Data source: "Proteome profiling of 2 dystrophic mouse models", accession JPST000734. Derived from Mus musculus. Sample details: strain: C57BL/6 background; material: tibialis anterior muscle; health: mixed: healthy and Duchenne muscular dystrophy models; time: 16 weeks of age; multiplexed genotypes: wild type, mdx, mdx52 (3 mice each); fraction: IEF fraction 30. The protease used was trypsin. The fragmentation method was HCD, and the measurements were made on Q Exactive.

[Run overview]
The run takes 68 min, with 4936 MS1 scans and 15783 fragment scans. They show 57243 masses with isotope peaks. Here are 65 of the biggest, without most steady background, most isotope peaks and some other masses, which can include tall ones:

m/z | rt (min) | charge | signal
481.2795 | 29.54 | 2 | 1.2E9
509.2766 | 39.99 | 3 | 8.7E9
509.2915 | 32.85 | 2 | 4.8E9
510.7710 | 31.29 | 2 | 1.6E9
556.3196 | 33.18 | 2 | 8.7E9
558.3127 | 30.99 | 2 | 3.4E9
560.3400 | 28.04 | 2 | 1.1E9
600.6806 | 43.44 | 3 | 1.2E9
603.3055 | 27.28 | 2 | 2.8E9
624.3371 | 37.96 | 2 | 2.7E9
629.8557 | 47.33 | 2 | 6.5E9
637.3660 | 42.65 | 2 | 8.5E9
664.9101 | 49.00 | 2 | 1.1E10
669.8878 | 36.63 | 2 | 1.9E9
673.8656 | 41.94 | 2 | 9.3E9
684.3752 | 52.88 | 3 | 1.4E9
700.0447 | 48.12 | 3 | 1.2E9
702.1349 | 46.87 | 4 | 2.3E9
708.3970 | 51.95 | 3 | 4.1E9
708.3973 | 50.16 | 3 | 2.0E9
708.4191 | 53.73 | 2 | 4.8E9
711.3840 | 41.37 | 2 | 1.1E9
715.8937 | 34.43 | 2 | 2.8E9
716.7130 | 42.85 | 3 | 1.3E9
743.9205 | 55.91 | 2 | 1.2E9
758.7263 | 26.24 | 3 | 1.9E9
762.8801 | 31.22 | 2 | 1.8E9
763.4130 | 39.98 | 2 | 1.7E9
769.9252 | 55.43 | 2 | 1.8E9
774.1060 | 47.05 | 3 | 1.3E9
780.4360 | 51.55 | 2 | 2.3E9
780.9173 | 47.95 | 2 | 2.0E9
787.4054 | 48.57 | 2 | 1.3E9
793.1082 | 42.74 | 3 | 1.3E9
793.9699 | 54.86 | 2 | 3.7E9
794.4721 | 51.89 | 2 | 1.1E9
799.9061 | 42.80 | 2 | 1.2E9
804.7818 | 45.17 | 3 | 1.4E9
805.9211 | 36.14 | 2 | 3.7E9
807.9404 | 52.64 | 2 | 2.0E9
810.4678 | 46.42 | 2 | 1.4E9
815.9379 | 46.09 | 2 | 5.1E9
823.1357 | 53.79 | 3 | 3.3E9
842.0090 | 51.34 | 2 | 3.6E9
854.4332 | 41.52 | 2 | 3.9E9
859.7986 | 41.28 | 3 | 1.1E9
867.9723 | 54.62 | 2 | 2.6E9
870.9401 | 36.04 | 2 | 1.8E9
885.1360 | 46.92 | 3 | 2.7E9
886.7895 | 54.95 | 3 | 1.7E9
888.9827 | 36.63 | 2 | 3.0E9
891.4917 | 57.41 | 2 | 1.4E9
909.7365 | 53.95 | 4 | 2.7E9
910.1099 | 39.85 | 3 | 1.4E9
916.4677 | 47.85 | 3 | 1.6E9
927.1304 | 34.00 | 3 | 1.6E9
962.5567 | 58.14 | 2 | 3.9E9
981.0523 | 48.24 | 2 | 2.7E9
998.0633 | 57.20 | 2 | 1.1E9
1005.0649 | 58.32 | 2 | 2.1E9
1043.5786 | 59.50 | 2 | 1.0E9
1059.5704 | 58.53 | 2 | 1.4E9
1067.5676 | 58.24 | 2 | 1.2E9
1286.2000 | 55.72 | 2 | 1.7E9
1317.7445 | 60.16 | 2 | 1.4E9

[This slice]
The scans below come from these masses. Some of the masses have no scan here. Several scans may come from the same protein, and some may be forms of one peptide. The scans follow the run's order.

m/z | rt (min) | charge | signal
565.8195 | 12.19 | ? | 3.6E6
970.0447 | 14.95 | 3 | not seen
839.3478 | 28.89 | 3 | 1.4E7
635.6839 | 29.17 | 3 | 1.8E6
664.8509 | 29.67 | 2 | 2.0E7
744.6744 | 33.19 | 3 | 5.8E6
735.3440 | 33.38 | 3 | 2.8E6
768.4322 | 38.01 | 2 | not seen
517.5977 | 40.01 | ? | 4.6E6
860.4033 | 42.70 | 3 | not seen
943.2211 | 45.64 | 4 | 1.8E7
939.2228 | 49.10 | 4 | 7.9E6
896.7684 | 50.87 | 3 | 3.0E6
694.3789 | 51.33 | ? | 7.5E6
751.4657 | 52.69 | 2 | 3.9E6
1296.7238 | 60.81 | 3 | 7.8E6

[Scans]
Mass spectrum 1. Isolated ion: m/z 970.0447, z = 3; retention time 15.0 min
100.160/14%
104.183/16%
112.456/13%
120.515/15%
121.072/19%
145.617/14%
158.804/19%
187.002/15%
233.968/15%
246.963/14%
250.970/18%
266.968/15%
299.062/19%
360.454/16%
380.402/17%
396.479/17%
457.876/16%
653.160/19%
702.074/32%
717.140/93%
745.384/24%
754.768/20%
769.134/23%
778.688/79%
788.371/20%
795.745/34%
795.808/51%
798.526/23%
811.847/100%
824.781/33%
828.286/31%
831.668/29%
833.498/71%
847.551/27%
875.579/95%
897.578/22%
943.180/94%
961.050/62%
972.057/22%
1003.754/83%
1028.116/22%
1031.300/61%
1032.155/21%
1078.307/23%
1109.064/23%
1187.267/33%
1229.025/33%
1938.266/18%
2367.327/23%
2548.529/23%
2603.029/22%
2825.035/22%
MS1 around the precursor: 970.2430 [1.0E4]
Fragment annotation: -
Top hit: none found

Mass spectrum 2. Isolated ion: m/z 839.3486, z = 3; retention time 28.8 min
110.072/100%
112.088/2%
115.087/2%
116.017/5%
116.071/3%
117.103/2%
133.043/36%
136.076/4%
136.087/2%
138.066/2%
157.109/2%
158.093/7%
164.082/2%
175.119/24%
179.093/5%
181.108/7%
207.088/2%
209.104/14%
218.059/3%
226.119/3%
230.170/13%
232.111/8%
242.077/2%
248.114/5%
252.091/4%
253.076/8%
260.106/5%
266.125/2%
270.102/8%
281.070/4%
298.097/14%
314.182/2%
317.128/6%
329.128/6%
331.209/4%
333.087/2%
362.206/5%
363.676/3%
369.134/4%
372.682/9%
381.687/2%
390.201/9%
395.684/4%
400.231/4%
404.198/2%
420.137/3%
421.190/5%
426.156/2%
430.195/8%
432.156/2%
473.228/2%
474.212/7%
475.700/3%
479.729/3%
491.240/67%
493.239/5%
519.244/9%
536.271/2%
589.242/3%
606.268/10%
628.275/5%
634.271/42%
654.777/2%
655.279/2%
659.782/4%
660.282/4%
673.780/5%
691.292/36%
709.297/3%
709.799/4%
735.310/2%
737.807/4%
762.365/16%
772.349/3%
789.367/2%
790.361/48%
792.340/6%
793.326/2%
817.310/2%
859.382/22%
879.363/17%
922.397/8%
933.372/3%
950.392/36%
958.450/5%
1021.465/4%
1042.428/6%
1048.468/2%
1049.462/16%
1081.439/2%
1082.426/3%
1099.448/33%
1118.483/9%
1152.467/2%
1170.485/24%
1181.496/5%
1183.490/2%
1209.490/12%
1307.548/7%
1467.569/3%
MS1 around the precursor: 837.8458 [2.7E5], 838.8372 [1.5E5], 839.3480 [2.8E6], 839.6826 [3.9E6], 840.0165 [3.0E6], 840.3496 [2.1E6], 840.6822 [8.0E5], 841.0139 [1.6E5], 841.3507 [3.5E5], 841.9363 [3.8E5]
Fragment annotation:
110.07  imm(H)
112.09  imm(R-NH3)
133.04  imm(C(cam))
136.08  imm(Y)
157.11  y(1)-H2O
158.09  y(1)-NH3
175.12  y(1)
181.11  int HA-CO
209.10  int HA
218.06  int C(cam)G
230.17  intact tag
232.11  int VC(cam)-CO
260.11  int VC(cam)
266.13  int HAG
270.10  int C(cam)H-CO
298.10  int C(cam)H
314.18  y(3)-NH3
317.13  int GVC(cam)
331.21  y(3)
333.09  int DC(cam)G
362.21  a(1)
369.13  int C(cam)HA
390.20  b(1)
420.14  int C(cam)VC(cam)
426.16  int C(cam)HAG
432.16  int DGVC(cam)
473.23  y(4)-H2O
474.21  y(4)-NH3
491.24  y(4)
519.24  b(2)
589.24  y(5)-NH3
606.27  y(5)
634.27  b(3)
673.78  b(9)++
691.29  b(4)
709.30  b(10)++
709.80  b(10)++ iso1
735.31  y(6)
737.81  b(11)++
762.37  a(5)
772.35  b(5)-H2O
790.36  b(5)
879.36  y(8)
922.40  a(6)
933.37  y(17)-NH3++
950.39  b(6)
1021.47  a(7)
1042.43  y(9)
1049.46  b(7)
1081.44  y(10)-H2O
1082.43  y(10)-NH3
1099.45  y(10)
1152.47  y(11)-H2O
1170.49  y(11)
1181.50  a(8)
1209.49  b(8)
1307.55  y(12)
1467.57  y(13)
Top hit: (tmt)-C(cam)EDGVC(cam)VC(cam)HAGYSGEDC(cam)GVR (prob. 99%)
Source protein: Tenascin XB (Tnxb, A0A5F8MPH8)

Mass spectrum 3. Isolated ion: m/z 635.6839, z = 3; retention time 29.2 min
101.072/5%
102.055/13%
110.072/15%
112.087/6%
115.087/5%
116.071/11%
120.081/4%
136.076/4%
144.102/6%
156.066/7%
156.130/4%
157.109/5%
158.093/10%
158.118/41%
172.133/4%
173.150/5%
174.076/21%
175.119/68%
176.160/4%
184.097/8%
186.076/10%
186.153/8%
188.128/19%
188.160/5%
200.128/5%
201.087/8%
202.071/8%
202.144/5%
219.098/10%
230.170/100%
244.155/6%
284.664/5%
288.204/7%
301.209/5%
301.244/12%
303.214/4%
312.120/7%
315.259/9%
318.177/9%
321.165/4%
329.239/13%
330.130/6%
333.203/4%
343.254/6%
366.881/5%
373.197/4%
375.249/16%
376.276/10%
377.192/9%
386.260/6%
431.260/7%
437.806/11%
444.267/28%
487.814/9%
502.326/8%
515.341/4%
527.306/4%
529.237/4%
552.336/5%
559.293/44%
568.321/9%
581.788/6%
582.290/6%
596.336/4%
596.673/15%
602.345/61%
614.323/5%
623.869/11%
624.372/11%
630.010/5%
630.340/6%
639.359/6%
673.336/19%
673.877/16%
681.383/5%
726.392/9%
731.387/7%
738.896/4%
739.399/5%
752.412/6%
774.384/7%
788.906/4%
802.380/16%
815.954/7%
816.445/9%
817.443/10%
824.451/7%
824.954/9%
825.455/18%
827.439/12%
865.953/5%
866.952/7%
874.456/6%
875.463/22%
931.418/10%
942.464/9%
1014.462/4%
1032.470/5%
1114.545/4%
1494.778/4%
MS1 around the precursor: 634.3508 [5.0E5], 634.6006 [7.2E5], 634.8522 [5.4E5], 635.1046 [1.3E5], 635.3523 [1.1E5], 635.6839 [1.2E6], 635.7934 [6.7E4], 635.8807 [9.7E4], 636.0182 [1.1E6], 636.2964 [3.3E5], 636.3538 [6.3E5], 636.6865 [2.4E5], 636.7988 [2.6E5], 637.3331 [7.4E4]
Fragment annotation:
102.06  imm(E)
112.09  imm(R-NH3)
157.11  y(1)-H2O
158.09  y(1)-NH3
175.12  y(1)
230.17  intact tag
301.24  a(1)
329.24  b(1)
444.27  b(2)
487.81  y(5)++
552.34  y(6)++
559.29  b(3)
630.01  p-NH3+++
630.34  p-NH3+++ iso1
673.34  b(4)
673.88  y(8)++
731.39  y(9)++
774.38  a(5)
788.91  y(10)++
802.38  b(5)
931.42  b(6)
1014.46  b(7)-H2O
1032.47  b(7)
Top hit: (tmt)-VDDNEETIK(succ)K(tmt)R (prob. 40%)
Source protein: Adenylate kinase isoenzyme 1 (Ak1, Q9R0Y5), if the peptide is right

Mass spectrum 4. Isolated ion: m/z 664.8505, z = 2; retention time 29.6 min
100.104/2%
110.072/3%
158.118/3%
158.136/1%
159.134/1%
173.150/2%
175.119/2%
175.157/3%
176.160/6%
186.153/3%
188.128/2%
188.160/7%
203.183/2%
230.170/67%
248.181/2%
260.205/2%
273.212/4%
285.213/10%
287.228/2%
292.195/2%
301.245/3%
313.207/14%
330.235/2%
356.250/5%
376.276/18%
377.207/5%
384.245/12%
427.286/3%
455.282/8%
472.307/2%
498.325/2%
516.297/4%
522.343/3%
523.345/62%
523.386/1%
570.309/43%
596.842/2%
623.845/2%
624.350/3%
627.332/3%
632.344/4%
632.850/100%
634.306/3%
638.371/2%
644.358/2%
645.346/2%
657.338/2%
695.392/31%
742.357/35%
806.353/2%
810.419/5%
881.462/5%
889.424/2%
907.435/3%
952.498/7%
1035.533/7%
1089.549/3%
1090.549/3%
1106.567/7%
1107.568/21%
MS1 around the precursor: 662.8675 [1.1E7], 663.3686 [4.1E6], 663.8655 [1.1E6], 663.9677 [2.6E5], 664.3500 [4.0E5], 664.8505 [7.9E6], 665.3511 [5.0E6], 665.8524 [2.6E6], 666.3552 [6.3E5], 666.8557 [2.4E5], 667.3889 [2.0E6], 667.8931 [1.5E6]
Fragment annotation:
230.17  intact tag
376.28  y(1)
377.21  b(1)
384.25  b(2)-CH4SO
455.28  b(3)-CH4SO
523.35  y(2)
570.31  b(4)-CH4SO
627.33  b(5)-CH4SO
632.85  p-CH4SO++
634.31  b(4)
638.37  y(3)
695.39  y(4)
742.36  b(6)-CH4SO
806.35  b(6)
810.42  y(5)
881.46  y(6)
889.42  b(7)-CH4SO
952.50  y(7)
Top hit: (tmt)-M(ox)AADGDFK(tmt) (prob. 99%)
Source protein: Galectin-1 (Lgals1, P16045)

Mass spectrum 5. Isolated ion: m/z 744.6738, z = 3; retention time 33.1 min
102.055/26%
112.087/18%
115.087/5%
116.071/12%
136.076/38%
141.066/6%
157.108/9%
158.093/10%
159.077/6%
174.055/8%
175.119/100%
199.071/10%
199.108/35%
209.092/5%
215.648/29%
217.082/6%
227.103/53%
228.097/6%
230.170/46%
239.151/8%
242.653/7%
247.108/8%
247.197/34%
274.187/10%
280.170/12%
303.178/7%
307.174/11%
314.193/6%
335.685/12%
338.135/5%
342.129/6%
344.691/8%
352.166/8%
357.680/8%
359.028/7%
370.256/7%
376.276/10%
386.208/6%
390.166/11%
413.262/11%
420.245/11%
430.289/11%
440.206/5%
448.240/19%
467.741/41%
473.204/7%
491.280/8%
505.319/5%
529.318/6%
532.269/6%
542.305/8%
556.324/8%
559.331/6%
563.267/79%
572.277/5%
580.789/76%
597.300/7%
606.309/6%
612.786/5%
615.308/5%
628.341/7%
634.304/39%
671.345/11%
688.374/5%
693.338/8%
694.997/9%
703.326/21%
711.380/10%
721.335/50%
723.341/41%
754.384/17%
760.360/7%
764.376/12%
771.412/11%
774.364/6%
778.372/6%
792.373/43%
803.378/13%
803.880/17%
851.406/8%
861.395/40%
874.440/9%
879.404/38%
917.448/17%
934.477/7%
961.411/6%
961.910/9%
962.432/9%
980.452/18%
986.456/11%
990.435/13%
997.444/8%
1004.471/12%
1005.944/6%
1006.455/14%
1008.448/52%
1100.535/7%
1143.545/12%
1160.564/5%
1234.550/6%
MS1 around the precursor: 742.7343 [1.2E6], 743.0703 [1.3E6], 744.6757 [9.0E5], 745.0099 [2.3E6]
Fragment annotation:
102.06  imm(E)
112.09  imm(R-NH3)
136.08  imm(Y)
141.07  int AS-H2O
157.11  y(1)-H2O
158.09  y(1)-NH3
159.08  int AS
175.12  y(1)
199.07  int SE-H2O
199.11  int EP-CO
209.09  int EP-H2O
215.65  y(3)++
217.08  int SE
227.10  int EP
230.17  intact tag
280.17  y(4)++
314.19  y(2)-NH3
335.69  y(5)-H2O++
344.69  y(5)++
390.17  int PEY
413.26  y(3)-NH3
420.25  a(1)
430.29  y(3)
448.24  b(1)
542.31  y(4)-NH3
559.33  y(4)
563.27  b(2)
580.79  y(9)-CH4SO++
606.31  a(3)
612.79  y(9)++
634.30  b(3)
671.35  y(5)-NH3
688.37  y(5)
693.34  a(4)
703.33  b(4)-H2O
721.34  b(4)
723.34  p-CH4SO+++
764.38  a(5)
771.41  y(6)-CH4SO
774.36  b(5)-H2O
792.37  b(5)
851.41  a(6)
861.40  b(6)-H2O
879.40  b(6)
934.48  y(7)-CH4SO
980.45  a(7)
990.44  b(7)-H2O
1008.45  b(7)
1160.56  y(9)-CH4SO
1234.55  b(9)
Top hit: (tmt)-W(diox)DASASEPEYM(ox)EEVRR (prob. 70%); alternatively (tmt)-W(diox)DASASEP(ox)EYMEEVRR (prob. 20%)
Localization is not certain.
Source protein: Mitofusin-2 (Mfn2, Q80U63)

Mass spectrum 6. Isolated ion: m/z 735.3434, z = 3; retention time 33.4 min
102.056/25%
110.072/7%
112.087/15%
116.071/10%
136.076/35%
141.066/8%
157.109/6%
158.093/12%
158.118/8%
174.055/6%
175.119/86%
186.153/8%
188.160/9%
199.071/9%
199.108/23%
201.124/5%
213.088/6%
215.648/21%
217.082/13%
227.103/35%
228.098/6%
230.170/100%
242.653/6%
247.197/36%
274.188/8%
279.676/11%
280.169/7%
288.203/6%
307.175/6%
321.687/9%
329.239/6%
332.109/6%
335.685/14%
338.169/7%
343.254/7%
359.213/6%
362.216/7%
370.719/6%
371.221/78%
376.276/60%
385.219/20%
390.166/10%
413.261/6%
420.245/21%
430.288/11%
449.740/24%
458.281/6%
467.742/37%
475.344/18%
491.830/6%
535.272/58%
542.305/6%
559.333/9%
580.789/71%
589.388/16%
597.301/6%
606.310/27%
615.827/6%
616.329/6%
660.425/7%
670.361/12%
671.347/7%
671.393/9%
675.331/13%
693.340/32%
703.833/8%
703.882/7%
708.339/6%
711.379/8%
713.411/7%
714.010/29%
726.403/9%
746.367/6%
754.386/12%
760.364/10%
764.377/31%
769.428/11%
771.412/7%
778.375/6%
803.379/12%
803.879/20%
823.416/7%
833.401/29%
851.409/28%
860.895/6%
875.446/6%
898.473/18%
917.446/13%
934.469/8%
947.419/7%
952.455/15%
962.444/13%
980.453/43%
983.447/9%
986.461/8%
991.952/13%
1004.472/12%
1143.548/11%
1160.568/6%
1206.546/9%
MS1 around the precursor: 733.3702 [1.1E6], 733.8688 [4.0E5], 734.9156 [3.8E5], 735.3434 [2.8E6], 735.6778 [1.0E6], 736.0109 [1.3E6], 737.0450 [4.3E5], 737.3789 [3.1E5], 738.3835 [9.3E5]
Fragment annotation:
102.06  imm(E)
112.09  imm(R-NH3)
136.08  imm(Y)
157.11  y(1)-H2O
158.09  y(1)-NH3
175.12  y(1)
215.65  y(3)++
230.17  intact tag
280.17  y(4)++
335.69  y(5)-H2O++
385.22  int EVR
390.17  int PEY
413.26  y(3)-NH3
420.25  b(1)
430.29  y(3)
535.27  b(2)
542.31  y(4)-NH3
559.33  y(4)
606.31  b(3)
670.36  y(5)-H2O
671.35  y(5)-NH3
675.33  b(4)-H2O
693.34  b(4)
714.01  p-CH4SO+++
746.37  b(5)-H2O
764.38  b(5)
771.41  y(6)-CH4SO
823.42  a(6)
833.40  b(6)-H2O
851.41  b(6)
934.47  y(7)-CH4SO
952.46  a(7)
962.44  b(7)-H2O
980.45  b(7)
1160.57  y(9)-CH4SO
1206.55  b(9)
Top hit: (tmt)-W(kyn)DASASEPEYM(ox)EEVRR (prob. 80%); alternatively (tmt)-W(kyn)DASASEP(ox)EYMEEVRR (prob. 10%)
Localization is not certain.
Source protein: Mitofusin-2 (Mfn2, Q80U63)

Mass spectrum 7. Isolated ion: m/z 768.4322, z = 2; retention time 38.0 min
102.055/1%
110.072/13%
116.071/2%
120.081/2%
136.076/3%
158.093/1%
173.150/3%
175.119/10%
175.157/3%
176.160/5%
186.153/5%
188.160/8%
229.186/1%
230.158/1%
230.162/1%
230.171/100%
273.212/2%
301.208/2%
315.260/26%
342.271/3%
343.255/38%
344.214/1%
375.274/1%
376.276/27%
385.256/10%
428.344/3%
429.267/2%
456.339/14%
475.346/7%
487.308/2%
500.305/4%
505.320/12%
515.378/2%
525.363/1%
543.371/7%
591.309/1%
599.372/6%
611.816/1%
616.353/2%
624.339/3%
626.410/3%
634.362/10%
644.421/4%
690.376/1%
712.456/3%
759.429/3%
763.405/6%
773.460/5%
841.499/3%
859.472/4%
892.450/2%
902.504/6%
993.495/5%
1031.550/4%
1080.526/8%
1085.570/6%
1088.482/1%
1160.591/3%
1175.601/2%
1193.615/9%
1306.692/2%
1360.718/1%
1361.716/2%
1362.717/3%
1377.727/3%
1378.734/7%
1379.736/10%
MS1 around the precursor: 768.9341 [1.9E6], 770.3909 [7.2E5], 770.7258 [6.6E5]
Fragment annotation:
102.06  imm(E)
230.17  intact tag
315.26  a(1)
343.26  b(1)
376.28  y(1)
428.34  a(2)
456.34  b(2)
487.31  y(2)-H2O
505.32  y(2)
515.38  a(3)
525.36  b(3)-H2O
543.37  b(3)
616.35  y(3)-H2O
626.41  b(4)-H2O
634.36  y(3)
644.42  b(4)
759.43  p-H2O++
763.41  y(4)
773.46  b(5)
892.45  y(5)
902.50  b(6)
993.50  y(6)
1031.55  b(7)
1080.53  y(7)
1160.59  b(8)
1175.60  y(8)-H2O
1193.62  y(8)
Top hit: (tmt)-ILSTEEEEK(tmt) (prob. 99%)
Source protein: tRNA N(3)-cytidine methyltransferase METTL6 (Mettl6, Q8BVH9)

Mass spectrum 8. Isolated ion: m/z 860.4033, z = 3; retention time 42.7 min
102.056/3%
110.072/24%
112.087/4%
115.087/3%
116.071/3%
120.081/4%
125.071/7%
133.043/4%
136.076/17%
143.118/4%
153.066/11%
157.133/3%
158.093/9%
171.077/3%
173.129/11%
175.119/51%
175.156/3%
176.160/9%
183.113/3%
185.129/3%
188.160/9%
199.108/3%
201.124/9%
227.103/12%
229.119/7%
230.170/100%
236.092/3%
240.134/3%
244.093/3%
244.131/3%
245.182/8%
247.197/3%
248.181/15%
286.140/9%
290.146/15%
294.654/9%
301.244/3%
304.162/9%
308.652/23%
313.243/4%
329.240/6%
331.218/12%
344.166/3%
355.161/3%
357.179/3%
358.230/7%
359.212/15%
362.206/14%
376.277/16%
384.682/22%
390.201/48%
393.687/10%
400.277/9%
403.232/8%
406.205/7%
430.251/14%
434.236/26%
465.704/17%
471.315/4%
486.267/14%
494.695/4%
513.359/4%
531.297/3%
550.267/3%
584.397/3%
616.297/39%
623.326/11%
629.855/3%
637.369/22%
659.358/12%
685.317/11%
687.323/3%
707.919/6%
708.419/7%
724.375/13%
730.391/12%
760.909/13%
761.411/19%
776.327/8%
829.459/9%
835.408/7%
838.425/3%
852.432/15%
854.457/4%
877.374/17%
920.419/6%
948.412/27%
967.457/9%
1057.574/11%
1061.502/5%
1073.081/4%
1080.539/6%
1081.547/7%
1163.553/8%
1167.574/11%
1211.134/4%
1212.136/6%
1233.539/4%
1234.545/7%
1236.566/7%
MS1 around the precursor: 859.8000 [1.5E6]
Fragment annotation:
102.06  imm(E)
110.07  imm(H)
112.09  imm(R-NH3)
133.04  imm(C(cam))
158.09  y(1)-NH3
175.12  y(1)
230.17  intact tag
286.14  int IDG
304.16  y(2)
344.17  y(5)++
357.18  int LDQ
362.21  a(1)
390.20  b(1)
403.23  y(3)
486.27  y(4)-CH4SO
550.27  y(4)
616.30  b(3)
623.33  y(5)-CH4SO
687.32  y(5)
724.38  y(6)-CH4SO
776.33  b(4)
852.43  y(7)-CH4SO
877.37  b(5)
920.42  a(6)
948.41  b(6)
967.46  y(8)-CH4SO
1061.50  b(7)
1080.54  y(9)-CH4SO
1081.55  y(9)-CH4SO iso1
1167.57  y(10)-CH4SO
1233.54  b(9)
1234.55  b(9) iso1
Top hit: (tmt)-C(cam)PEC(cam)TAIDGLSLDQTHM(ox)VER via the M+2 peak (prob. 85%); alternatively (tmt)-C(cam)PEC(cam)TAIDGLSLDQ(deam)THM(ox)VER via the M+1 peak (prob. 10%)
Either deamidation, or the instrument picked a heavier isotope.
Source protein: Exostosin-2 (Ext2, P70428)

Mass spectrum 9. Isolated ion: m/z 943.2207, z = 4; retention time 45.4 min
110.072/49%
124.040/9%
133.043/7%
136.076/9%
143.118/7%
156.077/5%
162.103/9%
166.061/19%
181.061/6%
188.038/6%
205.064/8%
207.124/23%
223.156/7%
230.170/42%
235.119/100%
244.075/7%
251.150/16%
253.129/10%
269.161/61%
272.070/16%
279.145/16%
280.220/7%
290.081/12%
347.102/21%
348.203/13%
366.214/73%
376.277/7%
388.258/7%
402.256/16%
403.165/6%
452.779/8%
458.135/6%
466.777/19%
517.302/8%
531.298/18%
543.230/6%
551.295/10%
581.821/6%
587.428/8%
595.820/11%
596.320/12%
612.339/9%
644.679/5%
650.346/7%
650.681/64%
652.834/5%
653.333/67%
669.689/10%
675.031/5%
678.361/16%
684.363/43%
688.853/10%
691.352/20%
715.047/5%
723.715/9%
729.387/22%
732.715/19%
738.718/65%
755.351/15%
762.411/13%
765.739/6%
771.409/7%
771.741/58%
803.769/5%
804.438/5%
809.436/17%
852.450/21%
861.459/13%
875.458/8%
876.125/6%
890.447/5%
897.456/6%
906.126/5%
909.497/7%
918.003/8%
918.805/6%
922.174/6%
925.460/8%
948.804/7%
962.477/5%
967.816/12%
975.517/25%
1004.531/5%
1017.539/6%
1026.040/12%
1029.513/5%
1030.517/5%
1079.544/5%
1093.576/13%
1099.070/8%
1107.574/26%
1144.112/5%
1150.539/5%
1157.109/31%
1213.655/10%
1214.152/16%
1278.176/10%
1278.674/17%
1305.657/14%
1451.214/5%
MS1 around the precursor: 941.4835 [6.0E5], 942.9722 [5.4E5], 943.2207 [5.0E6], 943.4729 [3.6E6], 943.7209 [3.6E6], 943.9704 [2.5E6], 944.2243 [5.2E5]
Fragment annotation:
110.07  imm(H)
133.04  imm(C(cam))
136.08  imm(Y)
205.06  int GM(ox)
207.12  int PH-CO
230.17  intact tag
235.12  int PH
251.15  y(2)-H2O
269.16  y(2)
272.07  int EC(cam)-H2O
290.08  int EC(cam)
347.10  int C(cam)EG
348.20  y(3)-H2O
366.21  y(3)
402.26  b(3)++
403.17  int IEC(cam)
466.78  b(4)++
531.30  b(5)++
551.30  y(5)
587.43  b(1)
595.82  b(6)++
596.32  b(6)++ iso1
612.34  b(10)+++
650.68  b(11)+++
653.33  b(7)++
684.36  b(12)+++
688.85  b(8)++
691.35  y(7)-CH4SO
738.72  b(13)+++
755.35  y(7)
771.74  b(14)+++
804.44  y(8)-CH4SO
809.44  b(15)+++
852.45  b(16)+++
861.46  y(9)-CH4SO
909.50  b(10)-NH3++
918.00  b(10)++
925.46  y(9)
948.80  b(18)+++
967.82  b(19)+++
975.52  b(11)++
1026.04  b(12)++
1099.07  b(13)-NH3++
1107.57  b(13)++
1150.54  y(11)-CH4SO
1157.11  b(14)++
1213.66  b(15)++
1214.15  b(15)++ iso1
1278.18  b(16)++
1278.67  b(16)++ iso1
1305.66  b(7)
1451.21  b(19)++
Top hit: (tmt)-K(tmt)SEEEEDATK(tmt)DTYVIEC(cam)EGIGM(ox)ANPHL via the M+1 peak (prob. 99%)
Source protein: RNA 3'-terminal phosphate cyclase (RtcA, Q9D7H3)

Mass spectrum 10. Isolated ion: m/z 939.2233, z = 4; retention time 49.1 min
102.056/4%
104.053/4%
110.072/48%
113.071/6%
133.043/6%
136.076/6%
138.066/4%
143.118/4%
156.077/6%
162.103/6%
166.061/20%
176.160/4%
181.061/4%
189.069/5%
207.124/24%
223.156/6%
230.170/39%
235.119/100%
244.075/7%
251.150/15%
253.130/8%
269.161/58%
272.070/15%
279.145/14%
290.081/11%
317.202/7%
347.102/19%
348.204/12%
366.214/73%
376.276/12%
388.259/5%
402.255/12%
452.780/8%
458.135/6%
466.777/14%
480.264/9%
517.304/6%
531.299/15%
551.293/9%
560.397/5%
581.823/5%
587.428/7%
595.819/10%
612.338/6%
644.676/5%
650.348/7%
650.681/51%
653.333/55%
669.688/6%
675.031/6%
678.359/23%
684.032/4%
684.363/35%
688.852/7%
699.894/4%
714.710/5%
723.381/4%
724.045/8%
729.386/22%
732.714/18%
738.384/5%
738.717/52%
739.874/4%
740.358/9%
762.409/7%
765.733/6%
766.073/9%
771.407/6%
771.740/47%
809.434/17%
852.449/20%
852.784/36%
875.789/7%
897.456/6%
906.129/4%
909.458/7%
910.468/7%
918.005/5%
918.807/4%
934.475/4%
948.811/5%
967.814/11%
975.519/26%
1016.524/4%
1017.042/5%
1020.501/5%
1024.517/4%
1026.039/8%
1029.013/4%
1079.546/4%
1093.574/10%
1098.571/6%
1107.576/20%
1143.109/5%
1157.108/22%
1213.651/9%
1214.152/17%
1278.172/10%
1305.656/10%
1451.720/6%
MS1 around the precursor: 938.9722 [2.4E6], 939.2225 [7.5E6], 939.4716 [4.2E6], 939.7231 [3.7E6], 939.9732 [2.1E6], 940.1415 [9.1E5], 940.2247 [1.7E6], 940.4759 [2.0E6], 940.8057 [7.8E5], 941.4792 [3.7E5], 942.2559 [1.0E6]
Fragment annotation:
102.06  imm(E)
104.05  imm(M)
110.07  imm(H)
133.04  imm(C(cam))
136.08  imm(Y)
189.07  int GM
207.12  int PH-CO
230.17  intact tag
235.12  int PH
251.15  y(2)-H2O
269.16  y(2)
272.07  int EC(cam)-H2O
290.08  int EC(cam)
347.10  int C(cam)EG
348.20  y(3)-H2O
366.21  y(3)
402.26  b(3)++
466.78  b(4)++
531.30  b(5)++
551.29  y(5)
587.43  b(1)
595.82  b(6)++
612.34  b(10)+++
650.68  b(11)+++
653.33  b(7)++
684.36  b(12)+++
688.85  b(8)++
738.72  b(13)+++
771.74  b(14)+++
809.43  b(15)+++
909.46  y(9)
910.47  y(9) iso1
918.01  b(10)++
934.48  p-H2O++++
948.81  b(18)+++
967.81  b(19)+++
975.52  b(11)++
1017.04  b(12)-H2O++
1020.50  y(10)-H2O
1024.52  b(21)+++
1026.04  b(12)++
1098.57  b(13)-H2O++
1107.58  b(13)++
1157.11  b(14)++
1213.65  b(15)++
1214.15  b(15)++ iso1
1278.17  b(16)++
1305.66  b(7)
Top hit: (tmt)-K(tmt)SEEEEDATK(tmt)DTYVIEC(cam)EGIGMANPHL via the M+1 peak (prob. 99%)
Source protein: RNA 3'-terminal phosphate cyclase (RtcA, Q9D7H3)

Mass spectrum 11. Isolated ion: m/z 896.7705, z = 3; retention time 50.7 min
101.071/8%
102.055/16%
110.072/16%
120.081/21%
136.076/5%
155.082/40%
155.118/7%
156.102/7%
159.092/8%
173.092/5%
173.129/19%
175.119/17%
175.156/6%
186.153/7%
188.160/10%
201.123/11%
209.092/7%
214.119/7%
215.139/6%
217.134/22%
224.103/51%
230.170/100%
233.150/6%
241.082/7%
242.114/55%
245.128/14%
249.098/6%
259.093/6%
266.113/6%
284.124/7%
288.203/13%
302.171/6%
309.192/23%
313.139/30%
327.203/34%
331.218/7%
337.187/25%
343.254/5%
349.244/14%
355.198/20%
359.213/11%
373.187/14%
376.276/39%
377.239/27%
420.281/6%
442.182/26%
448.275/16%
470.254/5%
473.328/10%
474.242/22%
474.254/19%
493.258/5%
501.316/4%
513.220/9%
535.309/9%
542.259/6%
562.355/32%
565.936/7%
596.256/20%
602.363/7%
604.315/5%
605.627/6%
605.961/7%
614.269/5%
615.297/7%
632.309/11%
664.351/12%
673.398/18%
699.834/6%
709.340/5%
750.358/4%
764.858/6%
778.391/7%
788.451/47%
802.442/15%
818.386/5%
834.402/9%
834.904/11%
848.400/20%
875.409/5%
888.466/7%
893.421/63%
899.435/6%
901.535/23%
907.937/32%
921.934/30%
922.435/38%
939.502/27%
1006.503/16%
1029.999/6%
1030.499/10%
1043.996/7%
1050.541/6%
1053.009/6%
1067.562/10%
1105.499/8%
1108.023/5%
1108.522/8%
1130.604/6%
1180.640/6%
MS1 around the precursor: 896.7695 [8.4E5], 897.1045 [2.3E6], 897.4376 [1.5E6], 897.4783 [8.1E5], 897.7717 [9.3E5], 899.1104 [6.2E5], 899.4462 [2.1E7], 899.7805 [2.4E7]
Fragment annotation:
101.07  imm(Q)
102.06  y(1)-H2O
110.07  imm(H)
120.08  imm(F)
159.09  imm(W)
215.14  y(2)-H2O
230.17  intact tag
233.15  y(2)
302.17  y(3)-H2O
331.22  a(1)
359.21  b(1)
474.24  b(2)
474.25  y(5)
604.32  a(4)
632.31  b(4)
699.83  b(10)++
818.39  b(5)
848.40  b(13)++
875.41  b(6)
921.93  b(14)++
922.44  b(14)++ iso1
1044.00  b(16)++
1105.50  b(8)
1108.02  b(17)++
1108.52  b(17)++ iso1
Top hit: (tmt)-EDGTWGTEHREPAFPFQPGSIT (prob. 99%)
Source protein: Galectin-1 (Lgals1, P16045)

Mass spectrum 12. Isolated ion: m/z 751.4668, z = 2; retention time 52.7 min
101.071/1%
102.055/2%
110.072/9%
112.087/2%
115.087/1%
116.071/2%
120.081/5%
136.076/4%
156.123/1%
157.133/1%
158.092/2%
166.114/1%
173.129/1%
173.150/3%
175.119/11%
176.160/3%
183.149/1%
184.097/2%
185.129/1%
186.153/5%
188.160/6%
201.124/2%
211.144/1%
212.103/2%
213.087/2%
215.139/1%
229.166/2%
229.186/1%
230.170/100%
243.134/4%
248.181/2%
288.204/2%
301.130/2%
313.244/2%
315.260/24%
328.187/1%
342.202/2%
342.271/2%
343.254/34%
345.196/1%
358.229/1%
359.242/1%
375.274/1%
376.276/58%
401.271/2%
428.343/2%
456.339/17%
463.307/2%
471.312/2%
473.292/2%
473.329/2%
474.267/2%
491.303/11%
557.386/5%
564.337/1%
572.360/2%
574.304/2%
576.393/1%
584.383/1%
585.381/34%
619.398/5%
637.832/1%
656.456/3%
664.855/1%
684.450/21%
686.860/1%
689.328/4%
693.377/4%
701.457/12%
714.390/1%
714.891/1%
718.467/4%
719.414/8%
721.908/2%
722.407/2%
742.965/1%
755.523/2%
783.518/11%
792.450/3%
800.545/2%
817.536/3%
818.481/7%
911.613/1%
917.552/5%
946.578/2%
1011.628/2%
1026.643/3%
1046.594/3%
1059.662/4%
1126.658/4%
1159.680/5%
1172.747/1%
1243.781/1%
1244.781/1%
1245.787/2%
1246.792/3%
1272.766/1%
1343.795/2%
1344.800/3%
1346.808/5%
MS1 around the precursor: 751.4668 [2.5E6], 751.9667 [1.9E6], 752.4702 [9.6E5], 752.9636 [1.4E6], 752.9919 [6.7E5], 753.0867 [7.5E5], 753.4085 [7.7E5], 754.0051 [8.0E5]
Fragment annotation:
102.06  imm(E)
215.14  int LE-CO
230.17  intact tag
243.13  int LE
315.26  a(1)
328.19  int VK(succ)
342.20  int LEV
343.25  b(1)
376.28  y(1)
428.34  a(2)
456.34  b(2)
473.29  y(2)-H2O
491.30  y(2)
557.39  a(3)
585.38  b(3)
656.46  a(4)
684.45  b(4)
719.41  y(3)
755.52  a(5)
783.52  b(5)
818.48  y(4)
917.55  y(5)
1011.63  b(6)
1046.59  y(6)
1126.66  b(7)
1159.68  y(7)
Top hit: (tmt)-ILEVVK(succ)DK(tmt) (prob. 90%)
Source protein: Cytochrome c oxidase subunit 5A, mitochondrial (Cox5a, P12787)

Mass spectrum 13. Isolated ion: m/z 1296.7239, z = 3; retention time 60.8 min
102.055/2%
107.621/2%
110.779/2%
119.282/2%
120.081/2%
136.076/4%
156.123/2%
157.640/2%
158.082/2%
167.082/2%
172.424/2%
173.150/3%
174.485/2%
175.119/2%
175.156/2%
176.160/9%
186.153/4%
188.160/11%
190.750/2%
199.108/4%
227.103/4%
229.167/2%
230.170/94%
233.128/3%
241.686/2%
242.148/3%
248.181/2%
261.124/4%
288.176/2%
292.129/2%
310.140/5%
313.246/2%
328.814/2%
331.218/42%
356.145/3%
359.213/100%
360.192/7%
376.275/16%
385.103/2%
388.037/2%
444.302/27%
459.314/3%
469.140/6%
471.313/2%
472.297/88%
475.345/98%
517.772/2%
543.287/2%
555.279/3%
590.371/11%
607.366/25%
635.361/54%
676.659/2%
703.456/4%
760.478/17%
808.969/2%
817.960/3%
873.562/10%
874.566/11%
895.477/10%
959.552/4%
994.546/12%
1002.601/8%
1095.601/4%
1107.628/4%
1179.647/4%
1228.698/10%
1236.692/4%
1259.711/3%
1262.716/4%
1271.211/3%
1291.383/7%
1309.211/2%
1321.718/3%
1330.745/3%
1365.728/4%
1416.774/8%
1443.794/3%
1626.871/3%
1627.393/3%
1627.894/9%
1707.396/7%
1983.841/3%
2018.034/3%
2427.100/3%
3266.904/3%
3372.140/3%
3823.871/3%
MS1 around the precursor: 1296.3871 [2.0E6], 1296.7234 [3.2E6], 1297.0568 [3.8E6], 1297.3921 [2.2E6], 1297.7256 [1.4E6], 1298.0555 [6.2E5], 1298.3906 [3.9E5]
Fragment annotation:
102.06  imm(E)
136.08  imm(Y)
199.11  int PT
227.10  int PE
230.17  intact tag
233.13  int YP-CO
261.12  int YP
331.22  a(1)
356.15  int PEE
359.21  b(1)
360.19  int PYV
444.30  a(2)
472.30  b(2)
475.35  y(2)
555.28  int PTLNE
590.37  y(3)
607.37  a(3)
635.36  b(3)
703.46  y(4)
760.48  y(5)
817.96  b(11)++
873.56  y(6)
874.57  y(6) iso1
895.48  b(5)
994.55  b(6)
1002.60  y(7)
1107.63  b(7)
1228.70  y(9)
1321.72  b(21)-H2O++
1416.77  y(11)
1627.39  y(27)++
1627.89  y(27)++ iso1
1707.40  b(28)++
Top hit: (tmt)-EIYPYVIQ(deam)ELRPTLNELGISTPEELGLDK(tmt)V (prob. 60%); alternatively (tmt)-EIYPYVIQELRPTLN(deam)ELGISTPEELGLDK(tmt)V (prob. 20%); alternatively (tmt)-EIYPYVIQELRPTLNELGISTPEELGLDK(tmt)V via the M+1 peak (prob. 5%)
Source protein: Cytochrome c oxidase subunit 5A, mitochondrial (Cox5a, P12787)

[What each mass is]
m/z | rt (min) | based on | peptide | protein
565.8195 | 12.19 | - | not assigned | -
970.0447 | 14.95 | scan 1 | not assigned | -
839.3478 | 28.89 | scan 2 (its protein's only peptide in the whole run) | (tmt)-C(cam)EDGVC(cam)VC(cam)HAGYSGEDC(cam)GVR | Tnxb (rests on one peptide)
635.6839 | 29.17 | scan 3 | (tmt)-VDDNEETIK(succ)K(tmt)R (only a guess) | Ak1, if the peptide is right
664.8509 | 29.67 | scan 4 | (tmt)-M(ox)AADGDFK(tmt) | Lgals1
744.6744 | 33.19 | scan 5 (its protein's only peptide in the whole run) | (tmt)-W(diox)DASASEPEYM(ox)EEVRR (site uncertain) | Mfn2 (rests on one peptide)
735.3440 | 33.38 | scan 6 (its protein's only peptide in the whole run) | (tmt)-W(kyn)DASASEPEYM(ox)EEVRR (site uncertain) | Mfn2 (rests on one peptide)
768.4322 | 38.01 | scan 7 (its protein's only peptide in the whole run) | (tmt)-ILSTEEEEK(tmt) | Mettl6 (rests on one peptide)
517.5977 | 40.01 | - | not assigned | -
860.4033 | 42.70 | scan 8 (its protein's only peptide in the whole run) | (tmt)-C(cam)PEC(cam)TAIDGLSLDQTHM(ox)VER via the M+2 peak | Ext2 (rests on one peptide)
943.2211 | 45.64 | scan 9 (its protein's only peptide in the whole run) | (tmt)-K(tmt)SEEEEDATK(tmt)DTYVIEC(cam)EGIGM(ox)ANPHL via the M+1 peak | RtcA (rests on one peptide)
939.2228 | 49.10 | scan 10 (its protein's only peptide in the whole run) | (tmt)-K(tmt)SEEEEDATK(tmt)DTYVIEC(cam)EGIGMANPHL via the M+1 peak | RtcA (rests on one peptide)
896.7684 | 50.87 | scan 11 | (tmt)-EDGTWGTEHREPAFPFQPGSIT | Lgals1
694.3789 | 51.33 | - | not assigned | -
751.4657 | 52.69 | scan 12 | (tmt)-ILEVVK(succ)DK(tmt) | Cox5a
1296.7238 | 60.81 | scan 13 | (tmt)-EIYPYVIQ(deam)ELRPTLNELGISTPEELGLDK(tmt)V (modification uncertain) | Cox5a

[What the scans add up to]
- Scans 4 and 11: 2 peptides of Galectin-1 (Lgals1, P16045). These scans cover residues 65-86 and 121-128 of its 135 residues.
- Scans 12 and 13: 2 peptides of Cytochrome c oxidase subunit 5A, mitochondrial (Cox5a, P12787). These scans cover residues 104-111 and 117-146 of its 146 residues.